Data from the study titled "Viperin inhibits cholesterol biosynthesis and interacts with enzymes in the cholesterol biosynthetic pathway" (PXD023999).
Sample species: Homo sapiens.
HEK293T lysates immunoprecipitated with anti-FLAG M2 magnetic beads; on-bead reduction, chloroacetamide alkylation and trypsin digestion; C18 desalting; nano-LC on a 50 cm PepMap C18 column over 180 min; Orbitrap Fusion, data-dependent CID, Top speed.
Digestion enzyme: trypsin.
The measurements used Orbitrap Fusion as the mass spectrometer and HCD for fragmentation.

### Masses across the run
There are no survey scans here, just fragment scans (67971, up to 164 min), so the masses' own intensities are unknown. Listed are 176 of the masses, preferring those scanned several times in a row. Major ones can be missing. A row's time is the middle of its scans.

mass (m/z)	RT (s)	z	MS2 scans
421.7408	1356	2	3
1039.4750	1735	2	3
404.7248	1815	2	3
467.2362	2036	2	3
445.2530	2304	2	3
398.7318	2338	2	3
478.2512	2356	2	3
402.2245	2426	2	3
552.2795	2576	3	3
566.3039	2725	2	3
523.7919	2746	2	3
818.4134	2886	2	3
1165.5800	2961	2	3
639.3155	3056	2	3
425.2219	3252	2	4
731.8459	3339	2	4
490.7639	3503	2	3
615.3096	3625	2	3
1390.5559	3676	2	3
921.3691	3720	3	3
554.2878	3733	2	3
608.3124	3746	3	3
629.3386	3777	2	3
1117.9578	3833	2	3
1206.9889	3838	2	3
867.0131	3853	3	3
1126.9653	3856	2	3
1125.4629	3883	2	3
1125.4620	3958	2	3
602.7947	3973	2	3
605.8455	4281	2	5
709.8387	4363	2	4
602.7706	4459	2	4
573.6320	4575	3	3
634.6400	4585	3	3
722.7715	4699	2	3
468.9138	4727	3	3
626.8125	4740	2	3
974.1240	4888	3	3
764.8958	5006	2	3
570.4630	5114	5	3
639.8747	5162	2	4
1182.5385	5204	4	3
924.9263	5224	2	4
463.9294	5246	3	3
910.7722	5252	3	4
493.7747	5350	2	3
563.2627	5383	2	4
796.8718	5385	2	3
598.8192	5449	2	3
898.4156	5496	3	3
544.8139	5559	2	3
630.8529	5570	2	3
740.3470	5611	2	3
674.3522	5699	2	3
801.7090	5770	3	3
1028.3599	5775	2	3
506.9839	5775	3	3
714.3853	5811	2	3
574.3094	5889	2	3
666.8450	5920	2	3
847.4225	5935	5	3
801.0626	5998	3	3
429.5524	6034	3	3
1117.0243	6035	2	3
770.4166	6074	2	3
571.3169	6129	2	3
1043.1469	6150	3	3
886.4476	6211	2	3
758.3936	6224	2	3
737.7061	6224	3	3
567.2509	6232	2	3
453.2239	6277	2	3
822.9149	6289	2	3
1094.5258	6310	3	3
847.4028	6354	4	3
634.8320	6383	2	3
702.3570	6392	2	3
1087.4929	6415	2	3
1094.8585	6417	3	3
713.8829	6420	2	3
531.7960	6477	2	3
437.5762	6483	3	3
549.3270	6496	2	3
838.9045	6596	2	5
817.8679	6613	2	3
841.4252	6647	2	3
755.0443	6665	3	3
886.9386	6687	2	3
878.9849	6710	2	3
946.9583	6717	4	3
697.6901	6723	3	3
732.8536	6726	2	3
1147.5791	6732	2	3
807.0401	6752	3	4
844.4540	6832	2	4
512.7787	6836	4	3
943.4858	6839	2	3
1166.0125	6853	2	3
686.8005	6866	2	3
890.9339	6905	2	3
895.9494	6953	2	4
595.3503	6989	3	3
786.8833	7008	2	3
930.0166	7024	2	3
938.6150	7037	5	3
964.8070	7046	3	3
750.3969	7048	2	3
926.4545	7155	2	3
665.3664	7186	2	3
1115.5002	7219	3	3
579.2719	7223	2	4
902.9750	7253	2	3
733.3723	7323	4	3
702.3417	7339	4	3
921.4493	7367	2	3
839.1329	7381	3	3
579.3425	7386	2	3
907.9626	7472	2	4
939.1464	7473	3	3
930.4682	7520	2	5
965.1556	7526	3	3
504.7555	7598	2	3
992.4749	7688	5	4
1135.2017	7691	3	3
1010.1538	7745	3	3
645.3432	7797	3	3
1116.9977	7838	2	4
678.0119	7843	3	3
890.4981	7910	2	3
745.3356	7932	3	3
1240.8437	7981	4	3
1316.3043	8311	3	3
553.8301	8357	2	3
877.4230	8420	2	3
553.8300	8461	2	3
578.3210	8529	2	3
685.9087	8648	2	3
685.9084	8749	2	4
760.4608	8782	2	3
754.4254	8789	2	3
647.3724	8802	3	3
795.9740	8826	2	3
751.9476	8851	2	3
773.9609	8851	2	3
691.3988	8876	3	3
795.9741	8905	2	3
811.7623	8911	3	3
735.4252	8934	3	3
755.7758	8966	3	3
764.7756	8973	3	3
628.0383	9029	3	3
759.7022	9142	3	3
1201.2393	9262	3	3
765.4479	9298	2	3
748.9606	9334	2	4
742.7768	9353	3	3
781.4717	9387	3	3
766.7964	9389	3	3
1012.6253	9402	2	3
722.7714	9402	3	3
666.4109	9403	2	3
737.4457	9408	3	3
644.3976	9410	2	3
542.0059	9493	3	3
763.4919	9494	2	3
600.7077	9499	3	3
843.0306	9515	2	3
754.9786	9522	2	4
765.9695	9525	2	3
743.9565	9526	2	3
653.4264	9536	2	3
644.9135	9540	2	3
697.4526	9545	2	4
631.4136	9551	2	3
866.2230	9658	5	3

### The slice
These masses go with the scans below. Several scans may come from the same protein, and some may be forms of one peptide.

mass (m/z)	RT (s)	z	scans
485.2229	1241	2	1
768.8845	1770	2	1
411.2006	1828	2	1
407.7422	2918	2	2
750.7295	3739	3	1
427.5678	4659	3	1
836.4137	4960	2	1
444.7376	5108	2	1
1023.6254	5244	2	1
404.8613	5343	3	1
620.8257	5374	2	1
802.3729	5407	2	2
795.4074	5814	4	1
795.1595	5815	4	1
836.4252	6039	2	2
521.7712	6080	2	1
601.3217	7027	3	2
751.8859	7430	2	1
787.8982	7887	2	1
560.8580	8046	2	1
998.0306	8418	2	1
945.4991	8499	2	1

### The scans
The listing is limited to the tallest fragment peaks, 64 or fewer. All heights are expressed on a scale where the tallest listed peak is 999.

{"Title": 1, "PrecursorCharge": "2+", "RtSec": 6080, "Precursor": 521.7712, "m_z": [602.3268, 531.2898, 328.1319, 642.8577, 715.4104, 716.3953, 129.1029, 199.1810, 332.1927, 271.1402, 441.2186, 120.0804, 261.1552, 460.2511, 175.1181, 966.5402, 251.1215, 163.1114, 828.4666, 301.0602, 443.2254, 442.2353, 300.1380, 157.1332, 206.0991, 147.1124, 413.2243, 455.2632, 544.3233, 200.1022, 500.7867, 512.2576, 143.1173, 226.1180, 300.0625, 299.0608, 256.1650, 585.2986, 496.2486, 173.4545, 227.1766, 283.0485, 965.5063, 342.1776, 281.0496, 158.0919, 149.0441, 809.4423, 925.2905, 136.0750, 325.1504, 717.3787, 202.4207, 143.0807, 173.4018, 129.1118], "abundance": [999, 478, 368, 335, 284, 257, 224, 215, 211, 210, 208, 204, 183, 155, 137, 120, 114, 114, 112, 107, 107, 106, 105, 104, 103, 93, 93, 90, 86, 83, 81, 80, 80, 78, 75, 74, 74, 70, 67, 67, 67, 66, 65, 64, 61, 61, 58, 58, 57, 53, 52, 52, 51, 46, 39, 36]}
What each peak is:
ion	m/z
y1 +K	147.1124
y2 +N	261.1552
y3 +A	332.1927
y4 +Q	460.2511
y5 +A	531.2898
y6 +A	602.3268
y7 +L	715.4104
b3 +C(+39.99)AL	328.1319
b4 +L	441.2186
b5 +A	512.2576
y1-H2O	129.1029
y4-NH3	443.2254
y6-NH3	585.2986
a3	300.1380
a4	413.2243
internal-AA	143.0807
internal-LL-CO	199.1810
internal-AQ	200.1022
internal-LL	227.1766
internal-LAA	256.1650
internal-AAQ	271.1402
internal-AAQA	342.1776
Call: C(+39.99)ALLAAQANK (confidence 0.70); or another sequence or form (confidence 0.30)

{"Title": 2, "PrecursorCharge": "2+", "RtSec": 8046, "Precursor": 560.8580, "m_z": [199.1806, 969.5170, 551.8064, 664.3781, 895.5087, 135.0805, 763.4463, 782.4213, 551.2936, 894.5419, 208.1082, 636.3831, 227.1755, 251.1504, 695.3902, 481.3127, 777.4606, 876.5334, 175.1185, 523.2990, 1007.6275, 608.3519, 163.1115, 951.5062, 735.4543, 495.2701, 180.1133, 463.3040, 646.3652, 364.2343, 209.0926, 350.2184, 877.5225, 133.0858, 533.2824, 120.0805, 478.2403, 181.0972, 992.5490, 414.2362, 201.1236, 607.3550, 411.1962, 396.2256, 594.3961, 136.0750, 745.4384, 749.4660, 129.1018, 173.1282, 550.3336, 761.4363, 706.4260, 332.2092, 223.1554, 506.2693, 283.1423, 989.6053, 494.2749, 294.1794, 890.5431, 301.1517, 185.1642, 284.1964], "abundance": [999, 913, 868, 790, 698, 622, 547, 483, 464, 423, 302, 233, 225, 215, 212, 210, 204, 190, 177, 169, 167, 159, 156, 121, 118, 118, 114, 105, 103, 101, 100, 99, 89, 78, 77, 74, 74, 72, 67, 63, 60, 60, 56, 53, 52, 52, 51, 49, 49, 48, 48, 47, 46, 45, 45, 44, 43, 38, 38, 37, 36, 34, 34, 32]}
What each peak is:
ion	m/z
y4	481.3127
y5 +L	594.3961
y9	894.5419
y10 +L	1007.6275
b2 +IL	227.1755
b3 +G	284.1964
b8	777.4606
b9 +L	890.5431
b10 +V	989.6053
y4-H2O	463.3040
y9-H2O	876.5334
a2	199.1806
a8	749.4660
internal-GGSV	301.1517
internal-VLH	350.2184
internal-LHL	364.2343
Call: ILGGSVLHLVL (confidence 0.99)

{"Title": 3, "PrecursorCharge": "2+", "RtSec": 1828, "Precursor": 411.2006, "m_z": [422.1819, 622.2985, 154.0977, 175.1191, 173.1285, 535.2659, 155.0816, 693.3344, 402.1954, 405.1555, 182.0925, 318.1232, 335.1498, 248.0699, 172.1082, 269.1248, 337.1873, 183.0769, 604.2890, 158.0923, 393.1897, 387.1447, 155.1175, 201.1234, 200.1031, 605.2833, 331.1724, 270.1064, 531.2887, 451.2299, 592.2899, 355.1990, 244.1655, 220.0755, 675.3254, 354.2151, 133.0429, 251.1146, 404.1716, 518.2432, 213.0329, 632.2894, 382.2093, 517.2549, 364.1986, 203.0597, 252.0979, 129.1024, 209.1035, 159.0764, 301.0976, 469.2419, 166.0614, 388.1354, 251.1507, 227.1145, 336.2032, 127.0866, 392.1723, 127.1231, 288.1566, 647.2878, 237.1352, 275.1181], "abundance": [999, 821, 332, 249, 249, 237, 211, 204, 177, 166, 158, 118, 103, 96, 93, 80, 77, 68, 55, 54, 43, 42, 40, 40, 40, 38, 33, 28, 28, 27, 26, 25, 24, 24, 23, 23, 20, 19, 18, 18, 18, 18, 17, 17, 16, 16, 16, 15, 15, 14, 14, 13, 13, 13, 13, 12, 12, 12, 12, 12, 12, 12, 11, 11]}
What each peak is:
ion	m/z
y1 +R	175.1191
y2 +C(+57.02)	335.1498
y3 +S	422.1819
y4 +I	535.2659
y5 +S	622.2985
y6 +A	693.3344
b2 +QA	200.1031
b6	647.2878
y1-NH3	158.0923
y2-NH3	318.1232
y3-H2O	404.1716
y3-NH3	405.1555
y4-H2O	517.2549
y4-NH3	518.2432
y5-H2O	604.2890
y6-H2O	675.3254
b2-H2O	182.0925
b2-NH3	183.0769
b3-H2O	269.1248
b3-NH3	270.1064
b4-H2O	382.2093
b5-H2O	469.2419
a2	172.1082
prec-H2O²⁺	402.1954
internal-AS	159.0764
internal-SI-CO	173.1285
internal-SI	201.1234
internal-SC(+57.02)-CO	220.0755
internal-SC(+57.02)	248.0699
internal-SIS	288.1566
C(cam) immonium	133.0429
Call: QASISC(+57.02)R (confidence 0.99)

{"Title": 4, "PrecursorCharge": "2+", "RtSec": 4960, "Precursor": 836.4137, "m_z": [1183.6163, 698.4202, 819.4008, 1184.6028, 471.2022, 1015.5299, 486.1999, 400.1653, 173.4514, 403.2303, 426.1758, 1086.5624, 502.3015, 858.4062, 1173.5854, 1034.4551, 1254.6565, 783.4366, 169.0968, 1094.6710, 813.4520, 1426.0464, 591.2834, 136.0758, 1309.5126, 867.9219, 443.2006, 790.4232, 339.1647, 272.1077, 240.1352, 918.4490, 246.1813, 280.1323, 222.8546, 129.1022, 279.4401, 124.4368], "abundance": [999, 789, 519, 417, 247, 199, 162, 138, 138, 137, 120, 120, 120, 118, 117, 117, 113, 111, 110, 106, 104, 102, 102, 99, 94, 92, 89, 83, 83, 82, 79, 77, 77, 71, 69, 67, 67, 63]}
What each peak is:
ion	m/z
y4	403.2303
y5 +V	502.3015
y7 +PV	698.4202
y8 +D	813.4520
y10 +AM	1015.5299
y11 +A	1086.5624
y12 +P	1183.6163
y13 +A	1254.6565
y1-H2O	129.1022
b5-H2O	400.1653
b6-H2O	471.2022
internal-AP	169.0968
internal-AAP	240.1352
internal-MDPV	443.2006
internal-PAAMD	486.1999
Call: GMGTAAPAAMDPVVGQAK (confidence 0.90)

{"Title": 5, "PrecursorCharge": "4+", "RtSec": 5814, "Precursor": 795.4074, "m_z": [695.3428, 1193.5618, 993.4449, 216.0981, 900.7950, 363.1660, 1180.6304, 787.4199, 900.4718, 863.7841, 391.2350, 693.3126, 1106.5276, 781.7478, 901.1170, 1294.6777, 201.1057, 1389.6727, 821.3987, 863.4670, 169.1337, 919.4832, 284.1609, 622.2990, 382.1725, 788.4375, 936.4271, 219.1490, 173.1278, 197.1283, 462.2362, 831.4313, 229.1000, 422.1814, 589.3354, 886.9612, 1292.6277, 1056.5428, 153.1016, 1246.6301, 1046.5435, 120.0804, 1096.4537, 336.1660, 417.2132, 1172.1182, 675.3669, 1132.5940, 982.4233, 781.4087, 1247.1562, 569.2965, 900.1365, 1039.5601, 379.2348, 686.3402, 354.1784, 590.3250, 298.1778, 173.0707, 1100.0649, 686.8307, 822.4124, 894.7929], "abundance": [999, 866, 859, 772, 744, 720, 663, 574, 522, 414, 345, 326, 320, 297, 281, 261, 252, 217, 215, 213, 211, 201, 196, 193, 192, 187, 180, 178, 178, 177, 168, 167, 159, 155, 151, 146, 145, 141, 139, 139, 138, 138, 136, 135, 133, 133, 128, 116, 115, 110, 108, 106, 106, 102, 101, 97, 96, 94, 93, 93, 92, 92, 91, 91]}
What each peak is:
ion	m/z
y3 +PFK	391.2350
y5 +PT	589.3354
y8 +TTQ	919.4832
y9 +H	1056.5428
y19²⁺	1039.5601
y21²⁺ +GE	1132.5940
y23²⁺ +MP	1246.6301
y23³⁺	831.4313
y24³⁺ +P	863.7841
b2 +TN	216.0981
b3 +F	363.1660
b4 +V	462.2362
b23³⁺	821.3987
y22-H2O²⁺	1172.1182
internal-PSL	298.1778
F immonium	120.0804
Call: TNFVQPMPGEGLRPSLPTQ(+0.98)AHTTQPTPFK (confidence 0.20); or TNFVQPMPGEGLRPSLPTQAHTTQPTPFK isolated at M+1 (confidence 0.10); or TNFVQ(+0.98)PMPGEGLRPSLPTQAHTTQPTPFK (confidence 0.05); or another sequence or form (confidence 0.65)

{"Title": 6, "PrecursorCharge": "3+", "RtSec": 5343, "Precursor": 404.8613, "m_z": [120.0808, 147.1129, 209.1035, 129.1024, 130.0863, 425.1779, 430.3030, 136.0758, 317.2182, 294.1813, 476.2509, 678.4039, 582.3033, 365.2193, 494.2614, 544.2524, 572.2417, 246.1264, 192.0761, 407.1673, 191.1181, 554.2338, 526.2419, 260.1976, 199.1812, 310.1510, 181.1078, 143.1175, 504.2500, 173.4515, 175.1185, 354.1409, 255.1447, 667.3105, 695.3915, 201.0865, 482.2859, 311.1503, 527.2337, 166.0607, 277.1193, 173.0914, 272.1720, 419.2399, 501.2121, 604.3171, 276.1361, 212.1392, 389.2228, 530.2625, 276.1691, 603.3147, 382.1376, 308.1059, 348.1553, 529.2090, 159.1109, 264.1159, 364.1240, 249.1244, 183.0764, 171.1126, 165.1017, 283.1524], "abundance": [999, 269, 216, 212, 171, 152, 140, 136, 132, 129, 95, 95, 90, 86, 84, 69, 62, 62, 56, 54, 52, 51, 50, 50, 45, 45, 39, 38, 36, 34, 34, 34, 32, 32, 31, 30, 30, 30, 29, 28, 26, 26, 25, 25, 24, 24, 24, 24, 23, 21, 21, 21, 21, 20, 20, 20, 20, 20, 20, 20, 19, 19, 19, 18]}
What each peak is:
ion	m/z
y1 +K	147.1129
y2 +F	294.1813
y3 +A	365.2193
y4 +E	494.2614
b2 +AH	209.1035
b3 +T	310.1510
b4 +D	425.1779
b5 +F	572.2417
y1-H2O	129.1024
y1-NH3	130.0863
y2-H2O	276.1691
y4-H2O	476.2509
b4-H2O	407.1673
b5-H2O	554.2338
a2	181.1078
a5	544.2524
internal-EA-CO	173.0914
internal-EA-H2O	183.0764
internal-EA	201.0865
internal-FE-CO	249.1244
internal-FE	277.1193
internal-FEA	348.1553
internal-HTD	354.1409
internal-HTDF	501.2121
F immonium	120.0808
Call: AHTDFFEAFK (confidence 0.99)

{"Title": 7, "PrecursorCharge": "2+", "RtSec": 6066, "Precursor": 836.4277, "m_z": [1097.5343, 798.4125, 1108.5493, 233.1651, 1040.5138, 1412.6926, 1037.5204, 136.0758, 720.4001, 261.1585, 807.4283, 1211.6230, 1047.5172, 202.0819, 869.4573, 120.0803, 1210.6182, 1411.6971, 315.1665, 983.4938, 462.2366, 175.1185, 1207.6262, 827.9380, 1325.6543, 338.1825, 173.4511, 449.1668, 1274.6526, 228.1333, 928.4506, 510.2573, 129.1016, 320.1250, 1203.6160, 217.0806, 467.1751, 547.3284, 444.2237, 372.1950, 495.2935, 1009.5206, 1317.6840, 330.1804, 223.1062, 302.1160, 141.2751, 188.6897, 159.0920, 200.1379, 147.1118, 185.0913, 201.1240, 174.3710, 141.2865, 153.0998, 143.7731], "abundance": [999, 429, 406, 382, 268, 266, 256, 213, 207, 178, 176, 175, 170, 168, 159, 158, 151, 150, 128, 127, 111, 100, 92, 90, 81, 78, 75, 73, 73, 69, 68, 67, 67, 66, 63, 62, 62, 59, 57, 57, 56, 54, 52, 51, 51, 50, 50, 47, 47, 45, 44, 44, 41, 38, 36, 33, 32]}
What each peak is:
ion	m/z
y1 +R	175.1185
y2 +Y	338.1825
y6	798.4125
y7 +A	869.4573
y8 +N	983.4938
y9 +G	1040.5138
y10 +G	1097.5343
y11 +I	1210.6182
y13 +SN	1411.6971
b2 +FI	261.1585
b4 +SN	462.2366
b3-H2O	330.1804
b4-H2O	444.2237
a2	233.1651
internal-PS	185.0913
internal-NI-CO	200.1379
internal-IS	201.1240
internal-SN	202.0819
internal-NI	228.1333
internal-ISN	315.1665
F immonium	120.0803
Y immonium	136.0758
y11 13C	1211.6230
Call: FISNIGGNAPSYIYR (confidence 0.99)

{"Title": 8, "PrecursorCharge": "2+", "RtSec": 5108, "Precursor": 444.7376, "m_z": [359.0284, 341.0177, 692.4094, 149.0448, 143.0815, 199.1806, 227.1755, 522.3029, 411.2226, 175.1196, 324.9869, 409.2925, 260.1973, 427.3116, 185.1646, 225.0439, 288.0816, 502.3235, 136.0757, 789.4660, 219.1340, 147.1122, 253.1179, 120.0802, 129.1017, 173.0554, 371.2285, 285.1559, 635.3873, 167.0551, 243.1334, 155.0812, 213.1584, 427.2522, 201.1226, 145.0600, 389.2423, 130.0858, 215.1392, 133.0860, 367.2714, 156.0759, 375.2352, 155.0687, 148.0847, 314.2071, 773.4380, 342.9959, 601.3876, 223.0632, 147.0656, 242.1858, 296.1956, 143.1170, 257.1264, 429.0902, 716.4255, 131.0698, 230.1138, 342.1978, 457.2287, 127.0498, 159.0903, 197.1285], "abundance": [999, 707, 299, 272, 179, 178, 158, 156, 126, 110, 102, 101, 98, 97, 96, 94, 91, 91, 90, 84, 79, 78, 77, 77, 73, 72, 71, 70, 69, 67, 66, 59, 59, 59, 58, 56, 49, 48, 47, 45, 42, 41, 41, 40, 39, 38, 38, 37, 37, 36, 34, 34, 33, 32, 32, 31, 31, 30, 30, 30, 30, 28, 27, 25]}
What each peak is:
ion	m/z
y1 +K	147.1122
y2 +L	260.1973
y5 +DLL	601.3876
y7 +GD	773.4380
b2 +DG	173.0554
b3 +D	288.0816
y1-H2O	129.1017
y1-NH3	130.0858
y2-H2O	242.1858
a2	145.0600
Call: DGDDLLLK (confidence 0.75); or another sequence or form (confidence 0.25)

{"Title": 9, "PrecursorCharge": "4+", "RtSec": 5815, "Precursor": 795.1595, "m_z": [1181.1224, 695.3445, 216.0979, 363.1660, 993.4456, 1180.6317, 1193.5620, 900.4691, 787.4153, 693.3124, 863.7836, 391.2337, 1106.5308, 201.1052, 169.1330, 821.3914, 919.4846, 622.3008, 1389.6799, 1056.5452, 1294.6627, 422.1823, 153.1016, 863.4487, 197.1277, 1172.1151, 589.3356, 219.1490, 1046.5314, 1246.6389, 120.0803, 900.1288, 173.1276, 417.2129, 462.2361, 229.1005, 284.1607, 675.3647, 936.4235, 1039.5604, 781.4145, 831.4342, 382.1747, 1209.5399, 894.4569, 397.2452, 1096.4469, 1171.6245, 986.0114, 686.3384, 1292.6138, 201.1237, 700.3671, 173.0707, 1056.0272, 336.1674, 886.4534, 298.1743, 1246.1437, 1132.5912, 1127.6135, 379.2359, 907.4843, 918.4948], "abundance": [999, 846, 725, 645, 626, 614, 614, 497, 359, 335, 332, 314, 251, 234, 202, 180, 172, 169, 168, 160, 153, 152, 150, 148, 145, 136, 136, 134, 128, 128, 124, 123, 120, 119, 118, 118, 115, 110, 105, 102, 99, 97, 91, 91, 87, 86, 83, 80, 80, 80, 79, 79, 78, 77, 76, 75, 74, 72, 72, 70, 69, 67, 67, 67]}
What each peak is:
ion	m/z
y3 +PFK	391.2337
y5 +PT	589.3356
y8 +TTQ	919.4846
y9 +H	1056.5452
y22²⁺	1180.6317
y22³⁺	787.4153
y23²⁺ +M	1246.1437
y24²⁺ +P	1294.6627
y24³⁺	863.4487
b2 +TN	216.0979
b3 +F	363.1660
b4 +V	462.2361
y6-NH3	700.3671
y22-H2O²⁺	1171.6245
y22-NH3²⁺	1172.1151
internal-PSL	298.1743
F immonium	120.0803
y24³⁺ 13C	863.7836
y23²⁺ 13C	1246.6389
Call: TNFVQPMPGEGLRPSLPTQAHTTQPTPFK (confidence 0.90)

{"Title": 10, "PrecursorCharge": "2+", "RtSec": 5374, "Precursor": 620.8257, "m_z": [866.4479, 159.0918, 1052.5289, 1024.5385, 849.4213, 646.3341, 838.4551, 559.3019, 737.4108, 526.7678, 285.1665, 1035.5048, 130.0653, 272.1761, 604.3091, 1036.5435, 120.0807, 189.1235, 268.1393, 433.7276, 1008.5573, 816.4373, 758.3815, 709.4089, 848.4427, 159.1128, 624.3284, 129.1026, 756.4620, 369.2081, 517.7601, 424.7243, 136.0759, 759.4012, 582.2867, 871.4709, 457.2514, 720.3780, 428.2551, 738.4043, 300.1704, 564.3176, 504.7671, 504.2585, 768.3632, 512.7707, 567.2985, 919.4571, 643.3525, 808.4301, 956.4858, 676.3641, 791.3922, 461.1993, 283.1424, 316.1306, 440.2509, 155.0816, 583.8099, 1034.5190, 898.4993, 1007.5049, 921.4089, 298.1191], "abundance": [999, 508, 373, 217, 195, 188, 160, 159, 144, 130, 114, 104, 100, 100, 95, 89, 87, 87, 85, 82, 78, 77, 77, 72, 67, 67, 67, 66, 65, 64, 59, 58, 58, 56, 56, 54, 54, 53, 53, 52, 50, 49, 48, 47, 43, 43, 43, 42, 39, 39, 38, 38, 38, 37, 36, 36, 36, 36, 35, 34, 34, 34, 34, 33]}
What each peak is:
ion	m/z
y2 +IG	189.1235
y9	956.4858
b2 +QR	285.1665
b5 +PGQ	567.2985
b6 +G	624.3284
b7 +L	737.4108
b7²⁺	369.2081
b8 +E	866.4479
b8²⁺	433.7276
b9 +W	1052.5289
b9²⁺	526.7678
b2-NH3	268.1393
b7-NH3	720.3780
b8-H2O	848.4427
b8-NH3	849.4213
b8-H2O²⁺	424.7243
b9-H2O	1034.5190
b9-NH3	1035.5048
b9-H2O²⁺	517.7601
a7	709.4089
a8	838.4551
a9	1024.5385
internal-PG	155.0816
internal-WI-CO	272.1761
internal-PGQ	283.1424
internal-EW-H2O	298.1191
internal-WI	300.1704
internal-EW	316.1306
internal-PGQGLE	582.2867
W immonium	159.0918
Call: QRPGQGLEWIG (confidence 0.99)

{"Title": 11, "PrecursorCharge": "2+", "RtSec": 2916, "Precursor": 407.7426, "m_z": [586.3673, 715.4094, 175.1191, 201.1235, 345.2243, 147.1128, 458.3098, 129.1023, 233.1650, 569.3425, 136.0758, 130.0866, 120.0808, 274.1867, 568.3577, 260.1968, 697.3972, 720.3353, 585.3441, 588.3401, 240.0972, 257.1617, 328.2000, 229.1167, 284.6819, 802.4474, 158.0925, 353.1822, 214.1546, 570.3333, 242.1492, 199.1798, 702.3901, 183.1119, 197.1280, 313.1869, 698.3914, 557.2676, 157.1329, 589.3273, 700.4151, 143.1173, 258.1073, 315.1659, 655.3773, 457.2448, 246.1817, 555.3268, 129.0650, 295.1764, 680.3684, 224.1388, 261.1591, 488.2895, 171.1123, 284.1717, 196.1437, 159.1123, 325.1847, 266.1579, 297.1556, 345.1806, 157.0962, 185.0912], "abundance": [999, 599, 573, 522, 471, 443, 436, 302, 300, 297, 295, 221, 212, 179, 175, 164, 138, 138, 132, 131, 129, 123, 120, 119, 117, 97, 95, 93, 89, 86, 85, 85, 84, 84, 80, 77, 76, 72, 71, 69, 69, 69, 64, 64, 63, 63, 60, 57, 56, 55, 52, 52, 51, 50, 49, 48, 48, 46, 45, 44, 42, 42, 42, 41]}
What each peak is:
ion	m/z
y1 +R	175.1191
y2 +V	274.1867
y3 +A	345.2243
y4 +L	458.3098
y5 +Q	586.3673
y6 +E	715.4094
b2 +VE	229.1167
y1-NH3	158.0925
y2-NH3	257.1617
y3-NH3	328.2000
y5-NH3	569.3425
y6-H2O	697.3972
a2	201.1235
internal-AV-CO	143.1173
internal-AV	171.1123
internal-QL-CO	214.1546
internal-EQ-H2O	240.0972
internal-QL	242.1492
internal-EQ	258.1073
internal-QLA	313.1869
Call: VEQLAVR (confidence 0.99)

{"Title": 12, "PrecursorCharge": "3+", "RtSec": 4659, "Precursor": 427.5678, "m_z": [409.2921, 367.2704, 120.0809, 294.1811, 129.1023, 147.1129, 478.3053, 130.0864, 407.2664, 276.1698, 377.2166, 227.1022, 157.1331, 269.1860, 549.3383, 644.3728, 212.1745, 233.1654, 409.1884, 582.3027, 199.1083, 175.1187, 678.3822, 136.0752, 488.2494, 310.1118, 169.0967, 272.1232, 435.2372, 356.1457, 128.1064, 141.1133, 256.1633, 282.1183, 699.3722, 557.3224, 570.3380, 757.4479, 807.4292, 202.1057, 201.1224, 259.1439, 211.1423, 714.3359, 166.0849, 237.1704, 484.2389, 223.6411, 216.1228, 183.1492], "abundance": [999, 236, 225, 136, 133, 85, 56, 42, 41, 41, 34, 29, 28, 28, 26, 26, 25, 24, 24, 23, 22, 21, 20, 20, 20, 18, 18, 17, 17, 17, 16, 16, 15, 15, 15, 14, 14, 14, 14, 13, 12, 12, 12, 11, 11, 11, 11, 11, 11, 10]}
What each peak is:
ion	m/z
y1 +K	147.1129
y2 +F	294.1811
y3 +L	407.2664
y4 +A	478.3053
y5 +A	549.3383
y6 +E	678.3822
y7 +E	807.4292
b2 +FK	276.1698
b3 +T	377.2166
y1-H2O	129.1023
y1-NH3	130.0864
b2-NH3	259.1439
b6-H2O	714.3359
internal-AAL	256.1633
internal-EAA	272.1232
internal-PEE	356.1457
F immonium	120.0809
Call: FKTPEEAALFK (confidence 0.99)

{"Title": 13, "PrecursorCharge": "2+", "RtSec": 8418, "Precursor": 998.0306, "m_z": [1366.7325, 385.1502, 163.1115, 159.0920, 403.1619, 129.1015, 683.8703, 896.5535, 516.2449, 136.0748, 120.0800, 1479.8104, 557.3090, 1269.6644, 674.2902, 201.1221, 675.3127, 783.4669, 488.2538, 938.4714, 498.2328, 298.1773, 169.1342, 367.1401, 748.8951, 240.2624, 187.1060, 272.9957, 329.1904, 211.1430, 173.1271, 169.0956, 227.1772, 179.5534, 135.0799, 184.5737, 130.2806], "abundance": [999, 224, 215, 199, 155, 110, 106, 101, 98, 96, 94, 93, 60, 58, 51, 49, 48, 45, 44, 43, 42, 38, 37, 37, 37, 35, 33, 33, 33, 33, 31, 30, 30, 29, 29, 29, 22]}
What each peak is:
ion	m/z
y3 +GPR	329.1904
y5 +EV	557.3090
y7 +LL	783.4669
y8 +L	896.5535
y12	1269.6644
y13 +P	1366.7325
y13²⁺	683.8703
y14 +L	1479.8104
b3 +ESW	403.1619
b4 +L	516.2449
b3-H2O	385.1502
b4-H2O	498.2328
internal-LP	211.1430
internal-LL	227.1772
W immonium	159.0920
Call: ESWLLPGSNDLLLEVGPR (confidence 0.90)

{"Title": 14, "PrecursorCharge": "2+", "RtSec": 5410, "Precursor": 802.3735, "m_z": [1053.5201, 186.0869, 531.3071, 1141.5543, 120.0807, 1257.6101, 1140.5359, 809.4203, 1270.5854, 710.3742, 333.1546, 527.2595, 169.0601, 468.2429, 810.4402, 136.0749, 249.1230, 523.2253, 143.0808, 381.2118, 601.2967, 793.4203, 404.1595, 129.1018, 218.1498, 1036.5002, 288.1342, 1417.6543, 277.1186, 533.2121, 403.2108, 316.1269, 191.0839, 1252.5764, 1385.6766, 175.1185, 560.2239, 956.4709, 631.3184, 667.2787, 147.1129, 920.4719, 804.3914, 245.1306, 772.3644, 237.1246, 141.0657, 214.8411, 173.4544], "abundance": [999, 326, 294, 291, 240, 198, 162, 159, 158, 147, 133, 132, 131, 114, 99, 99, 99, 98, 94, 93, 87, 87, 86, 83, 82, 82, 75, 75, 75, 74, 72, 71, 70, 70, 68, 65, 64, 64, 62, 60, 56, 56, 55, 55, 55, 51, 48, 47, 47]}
What each peak is:
ion	m/z
y1 +R	175.1185
y3 +PM	403.2108
y4 +K	531.3071
y7 +FYD	956.4709
y8 +P	1053.5201
y8²⁺	527.2595
y10 +GF	1257.6101
y11 +Q	1385.6766
b4	404.1595
y8-NH3	1036.5002
b5-H2O	533.2121
a2	191.0839
internal-QG	186.0869
internal-FP	245.1306
internal-QGF	333.1546
F immonium	120.0807
Y immonium	136.0749
Call: SMQGFPFYDKPMR (confidence 0.99)

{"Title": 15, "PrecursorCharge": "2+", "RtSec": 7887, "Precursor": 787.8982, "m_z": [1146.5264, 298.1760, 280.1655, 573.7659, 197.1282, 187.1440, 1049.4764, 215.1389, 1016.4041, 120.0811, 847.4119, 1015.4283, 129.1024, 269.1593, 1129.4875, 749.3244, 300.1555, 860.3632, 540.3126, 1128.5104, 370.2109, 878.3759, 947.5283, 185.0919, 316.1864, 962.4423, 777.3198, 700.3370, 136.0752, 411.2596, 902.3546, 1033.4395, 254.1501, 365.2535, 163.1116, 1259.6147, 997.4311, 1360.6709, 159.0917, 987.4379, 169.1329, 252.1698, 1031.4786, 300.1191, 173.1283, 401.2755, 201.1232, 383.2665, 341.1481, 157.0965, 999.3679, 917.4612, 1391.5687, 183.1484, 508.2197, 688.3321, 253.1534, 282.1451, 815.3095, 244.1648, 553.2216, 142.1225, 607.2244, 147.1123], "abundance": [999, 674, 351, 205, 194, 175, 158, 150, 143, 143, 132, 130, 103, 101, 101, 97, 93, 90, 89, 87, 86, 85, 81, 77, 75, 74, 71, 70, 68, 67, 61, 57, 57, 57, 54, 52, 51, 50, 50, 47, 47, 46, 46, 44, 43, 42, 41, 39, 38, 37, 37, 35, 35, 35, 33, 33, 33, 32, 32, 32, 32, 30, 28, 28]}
What each peak is:
ion	m/z
y2 +HL	269.1593
y3 +T	370.2109
y5 +GL	540.3126
y6 +C(+57.02)	700.3370
y7 +F	847.4119
y8 +D	962.4423
y9 +S	1049.4764
y10 +P	1146.5264
y10²⁺	573.7659
y11 +L	1259.6147
y12 +T	1360.6709
b2 +LT	215.1389
b3 +T	316.1864
y10-H2O	1128.5104
b2-H2O	197.1282
b3-H2O	298.1760
b4-H2O	411.2596
a2	187.1440
internal-PS-CO	157.0965
internal-PS	185.0919
internal-PSD	300.1191
F immonium	120.0811
Call: LTTLPSDFC(+57.02)GLTHL (confidence 0.99)

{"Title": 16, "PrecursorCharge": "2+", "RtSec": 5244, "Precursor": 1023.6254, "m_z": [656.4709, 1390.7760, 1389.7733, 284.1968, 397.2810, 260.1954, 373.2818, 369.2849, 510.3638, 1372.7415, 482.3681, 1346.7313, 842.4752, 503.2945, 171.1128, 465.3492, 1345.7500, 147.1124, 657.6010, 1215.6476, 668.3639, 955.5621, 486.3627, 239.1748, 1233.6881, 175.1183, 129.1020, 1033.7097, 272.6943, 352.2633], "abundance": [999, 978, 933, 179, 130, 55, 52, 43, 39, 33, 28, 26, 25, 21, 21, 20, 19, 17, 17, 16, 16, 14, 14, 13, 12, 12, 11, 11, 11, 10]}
What each peak is: no assignments
Call: none found

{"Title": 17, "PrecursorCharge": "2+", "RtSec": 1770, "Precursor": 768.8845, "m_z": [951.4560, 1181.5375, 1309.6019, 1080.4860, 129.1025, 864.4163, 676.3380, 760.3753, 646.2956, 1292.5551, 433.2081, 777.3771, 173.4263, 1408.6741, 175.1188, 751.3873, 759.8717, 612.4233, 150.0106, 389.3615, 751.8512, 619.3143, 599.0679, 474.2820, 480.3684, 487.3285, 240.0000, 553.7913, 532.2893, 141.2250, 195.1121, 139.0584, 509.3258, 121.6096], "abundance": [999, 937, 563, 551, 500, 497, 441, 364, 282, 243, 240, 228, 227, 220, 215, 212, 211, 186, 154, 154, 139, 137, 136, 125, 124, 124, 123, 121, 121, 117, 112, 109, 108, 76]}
What each peak is:
ion	m/z
y1 +R	175.1188
y4 +GSN	433.2081
y5 +V	532.2893
y6 +S	619.3143
y7 +G	676.3380
y8 +T	777.3771
y9 +S	864.4163
y10 +S	951.4560
y11 +E	1080.4860
y12 +T	1181.5375
y13 +Q	1309.6019
y14 +V	1408.6741
b7	760.3753
y13-NH3	1292.5551
y13-H2O²⁺	646.2956
prec-H2O²⁺	759.8717
Call: KVQTESSTGSVGSNR (confidence 0.99)

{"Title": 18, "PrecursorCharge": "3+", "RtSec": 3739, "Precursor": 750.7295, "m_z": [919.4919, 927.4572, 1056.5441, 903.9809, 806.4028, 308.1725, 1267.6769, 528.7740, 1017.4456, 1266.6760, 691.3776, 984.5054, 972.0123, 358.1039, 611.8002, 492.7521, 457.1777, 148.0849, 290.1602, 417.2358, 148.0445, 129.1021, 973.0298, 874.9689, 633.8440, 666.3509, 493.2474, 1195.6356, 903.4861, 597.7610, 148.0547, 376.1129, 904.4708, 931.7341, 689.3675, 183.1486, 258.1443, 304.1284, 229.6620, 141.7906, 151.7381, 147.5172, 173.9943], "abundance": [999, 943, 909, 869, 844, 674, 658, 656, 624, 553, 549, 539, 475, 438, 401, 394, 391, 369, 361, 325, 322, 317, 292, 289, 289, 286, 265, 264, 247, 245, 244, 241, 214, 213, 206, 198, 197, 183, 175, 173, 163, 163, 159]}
What each peak is:
ion	m/z
y6	691.3776
y7 +D	806.4028
y8 +L	919.4919
y9 +H	1056.5441
y9²⁺	528.7740
y11 +PI	1266.6760
y11²⁺	633.8440
y16²⁺	874.9689
y17²⁺ +G	903.4861
y18²⁺ +H	972.0123
b3 +GIH	308.1725
b10	984.5054
b10²⁺	492.7521
b13²⁺ +PIH	666.3509
y12-NH3²⁺	689.3675
b3-H2O	290.1602
internal-SVA	258.1443
y11 13C	1267.6769
Call: GIHHGPSVAQPIHLDSTQLSR (confidence 0.90)

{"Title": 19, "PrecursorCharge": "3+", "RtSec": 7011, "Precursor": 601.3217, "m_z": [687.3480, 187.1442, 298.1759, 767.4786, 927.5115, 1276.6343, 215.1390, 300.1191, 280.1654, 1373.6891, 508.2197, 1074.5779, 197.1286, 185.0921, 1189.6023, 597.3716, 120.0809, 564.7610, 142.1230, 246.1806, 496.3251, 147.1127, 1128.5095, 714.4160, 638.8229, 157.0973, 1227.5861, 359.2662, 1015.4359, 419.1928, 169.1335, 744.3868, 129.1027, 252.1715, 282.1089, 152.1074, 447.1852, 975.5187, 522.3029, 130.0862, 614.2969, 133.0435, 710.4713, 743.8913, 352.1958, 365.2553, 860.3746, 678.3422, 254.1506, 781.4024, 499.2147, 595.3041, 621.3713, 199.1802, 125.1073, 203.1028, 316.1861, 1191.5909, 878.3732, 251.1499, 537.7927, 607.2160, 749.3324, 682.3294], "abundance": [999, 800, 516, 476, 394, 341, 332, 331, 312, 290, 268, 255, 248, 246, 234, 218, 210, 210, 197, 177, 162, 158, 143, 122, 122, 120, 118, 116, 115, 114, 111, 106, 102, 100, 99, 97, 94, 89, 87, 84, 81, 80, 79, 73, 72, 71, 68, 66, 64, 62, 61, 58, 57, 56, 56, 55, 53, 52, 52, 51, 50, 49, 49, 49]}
Compared with scan 15, this peptide measures about 227.16 Da heavier. Recurring here: that scan's b2 and b3. Moved by the same mass: that scan's y2 to 496.3251 (y4 here), y3 to 597.3716 (y5 here), y5 to 767.4786 (y7 here), y6 to 927.5115 (y8 here), y7 to 1074.5779 (y9 here).
What each peak is:
ion	m/z
y1 +K	147.1127
y2 +V	246.1806
y3 +L	359.2662
y4 +H	496.3251
y5 +T	597.3716
y7 +GL	767.4786
y8 +C(+57.02)	927.5115
y9 +F	1074.5779
y9²⁺	537.7927
y10 +D	1189.6023
y10²⁺	595.3041
y11 +S	1276.6343
y11²⁺	638.8229
y12 +P	1373.6891
y12²⁺	687.3480
y13²⁺ +L	743.8913
b2 +LT	215.1390
b3 +T	316.1861
y1-H2O	129.1027
y1-NH3	130.0862
y12-H2O²⁺	678.3422
b2-H2O	197.1286
b3-H2O	298.1759
a2	187.1442
internal-PS-CO	157.0973
internal-PS	185.0921
internal-TT	203.1028
internal-HL	251.1499
internal-PSD-H2O	282.1089
internal-PSD	300.1191
internal-LTH	352.1958
internal-PSDF	447.1852
internal-PSDFC(+57.02)	607.2160
F immonium	120.0809
C(cam) immonium	133.0435
y13²⁺ 13C	744.3868
Call: LTTLPSDFC(+57.02)GLTHLVK (confidence 0.99)

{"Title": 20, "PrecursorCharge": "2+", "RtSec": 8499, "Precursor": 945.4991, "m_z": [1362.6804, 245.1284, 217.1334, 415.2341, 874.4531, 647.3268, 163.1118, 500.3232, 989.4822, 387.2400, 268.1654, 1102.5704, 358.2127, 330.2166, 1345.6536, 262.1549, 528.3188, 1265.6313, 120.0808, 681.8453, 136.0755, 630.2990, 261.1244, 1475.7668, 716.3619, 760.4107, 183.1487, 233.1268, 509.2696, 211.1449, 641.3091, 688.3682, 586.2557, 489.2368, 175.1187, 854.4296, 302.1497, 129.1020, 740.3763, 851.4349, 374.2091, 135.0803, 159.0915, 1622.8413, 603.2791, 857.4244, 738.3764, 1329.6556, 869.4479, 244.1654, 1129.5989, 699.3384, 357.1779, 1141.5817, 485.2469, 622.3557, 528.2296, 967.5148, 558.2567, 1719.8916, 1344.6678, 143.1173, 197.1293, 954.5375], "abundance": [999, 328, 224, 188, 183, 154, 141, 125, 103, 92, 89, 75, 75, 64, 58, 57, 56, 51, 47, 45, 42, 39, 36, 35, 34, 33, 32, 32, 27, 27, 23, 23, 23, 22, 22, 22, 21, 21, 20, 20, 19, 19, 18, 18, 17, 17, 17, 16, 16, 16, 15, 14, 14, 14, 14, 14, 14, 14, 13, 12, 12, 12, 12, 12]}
What each peak is:
ion	m/z
y1 +R	175.1187
y5	647.3268
y6 +L	760.4107
y7 +N	874.4531
y8 +D	989.4822
y9 +L	1102.5704
y10 +Y	1265.6313
y11 +P	1362.6804
y11²⁺	681.8453
y12 +I	1475.7668
y13 +F	1622.8413
y14 +P	1719.8916
b3 +GLP	268.1654
b4 +F	415.2341
b5 +I	528.3188
y5-NH3	630.2990
y7-NH3	857.4244
y11-H2O	1344.6678
y11-NH3	1345.6536
y14-H2O²⁺	851.4349
a2	143.1173
a4	387.2400
a5	500.3232
internal-LP-CO	183.1487
internal-LP	211.1449
internal-PF-CO	217.1334
internal-PY-CO	233.1268
internal-PF	245.1284
internal-PY	261.1244
internal-LPF	358.2127
internal-IPY	374.2091
internal-PYLD	489.2368
internal-PYLDN	603.2791
internal-PYLDNL	716.3619
F immonium	120.0808
Y immonium	136.0755
Call: GLPFIPYLDNLPNFNR (confidence 0.99)

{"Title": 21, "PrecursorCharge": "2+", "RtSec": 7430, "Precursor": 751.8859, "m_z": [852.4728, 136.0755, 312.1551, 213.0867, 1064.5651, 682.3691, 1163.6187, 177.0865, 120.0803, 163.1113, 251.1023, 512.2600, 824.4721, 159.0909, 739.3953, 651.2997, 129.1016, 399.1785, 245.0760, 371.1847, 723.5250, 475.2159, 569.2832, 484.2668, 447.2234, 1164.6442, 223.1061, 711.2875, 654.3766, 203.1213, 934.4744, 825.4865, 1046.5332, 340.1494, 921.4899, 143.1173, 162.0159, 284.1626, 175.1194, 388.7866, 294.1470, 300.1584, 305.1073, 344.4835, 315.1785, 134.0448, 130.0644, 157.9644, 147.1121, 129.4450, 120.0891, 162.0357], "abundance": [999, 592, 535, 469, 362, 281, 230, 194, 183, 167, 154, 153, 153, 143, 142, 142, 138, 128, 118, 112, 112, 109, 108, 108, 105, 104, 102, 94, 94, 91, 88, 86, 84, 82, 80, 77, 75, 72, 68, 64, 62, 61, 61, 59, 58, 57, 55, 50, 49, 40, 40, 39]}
What each peak is:
ion	m/z
y2 +SA	177.0865
y3 +Y	340.1494
y6 +PDV	651.2997
y9 +IAV	934.4744
b4	399.1785
b5 +I	512.2600
b6 +G	569.2832
b7 +I	682.3691
b9 +AV	852.4728
b11 +PD	1064.5651
b12 +V	1163.6187
b11-H2O	1046.5332
a4	371.1847
a5	484.2668
a7	654.3766
a9	824.4721
internal-PD	213.0867
internal-YS-CO	223.1061
internal-YS	251.1023
internal-VPD	312.1551
internal-PDVY	475.2159
F immonium	120.0803
Y immonium	136.0755
Call: GFGHIGIAVPDVYSA (confidence 0.99)

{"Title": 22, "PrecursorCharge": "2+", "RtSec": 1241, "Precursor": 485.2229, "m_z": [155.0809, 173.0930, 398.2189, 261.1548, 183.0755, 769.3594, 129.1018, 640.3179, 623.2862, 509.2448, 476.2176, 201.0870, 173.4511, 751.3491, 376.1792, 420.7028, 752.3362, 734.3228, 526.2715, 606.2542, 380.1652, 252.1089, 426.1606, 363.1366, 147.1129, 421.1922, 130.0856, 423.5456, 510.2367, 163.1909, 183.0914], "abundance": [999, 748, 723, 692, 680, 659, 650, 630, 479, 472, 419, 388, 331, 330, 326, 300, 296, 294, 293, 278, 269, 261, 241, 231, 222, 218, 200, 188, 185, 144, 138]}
What each peak is:
ion	m/z
y1 +K	147.1129
y2 +N	261.1548
y3 +H	398.2189
y4 +Q	526.2715
y5 +N	640.3179
y6 +E	769.3594
y7²⁺ +A	420.7028
b2 +EA	201.0870
y1-H2O	129.1018
y1-NH3	130.0856
y4-NH3	509.2448
y5-NH3	623.2862
y6-H2O	751.3491
y6-NH3	752.3362
y6-H2O²⁺	376.1792
b2-H2O	183.0755
b4-H2O	426.1606
a2	173.0930
prec-H2O²⁺	476.2176
internal-HN	252.1089
internal-NQH	380.1652
Call: EAENQHNK (confidence 0.99)

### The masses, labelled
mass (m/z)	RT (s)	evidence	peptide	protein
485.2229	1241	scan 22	EAENQHNK	B4GAT1
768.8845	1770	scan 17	KVQTESSTGSVGSNR	PELO
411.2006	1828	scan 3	QASISC(+57.02)R	-
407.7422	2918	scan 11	VEQLAVR	RANBP2
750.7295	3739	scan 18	GIHHGPSVAQPIHLDSTQLSR	SPC24
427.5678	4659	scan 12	FKTPEEAALFK	RANBP2
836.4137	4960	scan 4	GMGTAAPAAMDPVVGQAK	SMG9
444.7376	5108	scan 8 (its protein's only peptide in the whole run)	DGDDLLLK (uncertain)	CPLANE1, if the peptide is right (rests on one peptide)
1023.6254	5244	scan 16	no label	-
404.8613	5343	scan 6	AHTDFFEAFK	COPS2
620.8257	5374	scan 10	QRPGQGLEWIG	-
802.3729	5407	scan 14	SMQGFPFYDKPMR	SNRPA
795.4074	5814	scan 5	TNFVQPMPGEGLRPSLPTQ(+0.98)AHTTQPTPFK (only a guess)	RANBP2, if the peptide is right
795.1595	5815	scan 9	TNFVQPMPGEGLRPSLPTQAHTTQPTPFK	RANBP2
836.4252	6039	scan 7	FISNIGGNAPSYIYR	EIF2B2
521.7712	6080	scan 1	C(+39.99)ALLAAQANK (uncertain)	ANKFY1, if the peptide is right
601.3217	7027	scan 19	LTTLPSDFC(+57.02)GLTHLVK	LRRC59
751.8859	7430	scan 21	GFGHIGIAVPDVYSA	GLO1
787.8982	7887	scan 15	LTTLPSDFC(+57.02)GLTHL	LRRC59
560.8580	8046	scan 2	ILGGSVLHLVL	NEDD8
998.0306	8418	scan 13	ESWLLPGSNDLLLEVGPR	PFAS
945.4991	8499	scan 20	GLPFIPYLDNLPNFNR	GSPT1 (or a close relative)

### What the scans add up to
- Scans 9, 11 and 12: 3 peptides of E3 SUMO-protein ligase RanBP2 (RANBP2, P49792). These scans cover residues 1004-1032, 1285-1295 and 3017-3023 of its 3224 residues. Scan 5 may belong here too.
- Scans 15 and 19: 2 peptides of Leucine-rich repeat-containing protein 59 (LRRC59, Q96AG4). These scans cover residues 51-66 of its 307 residues.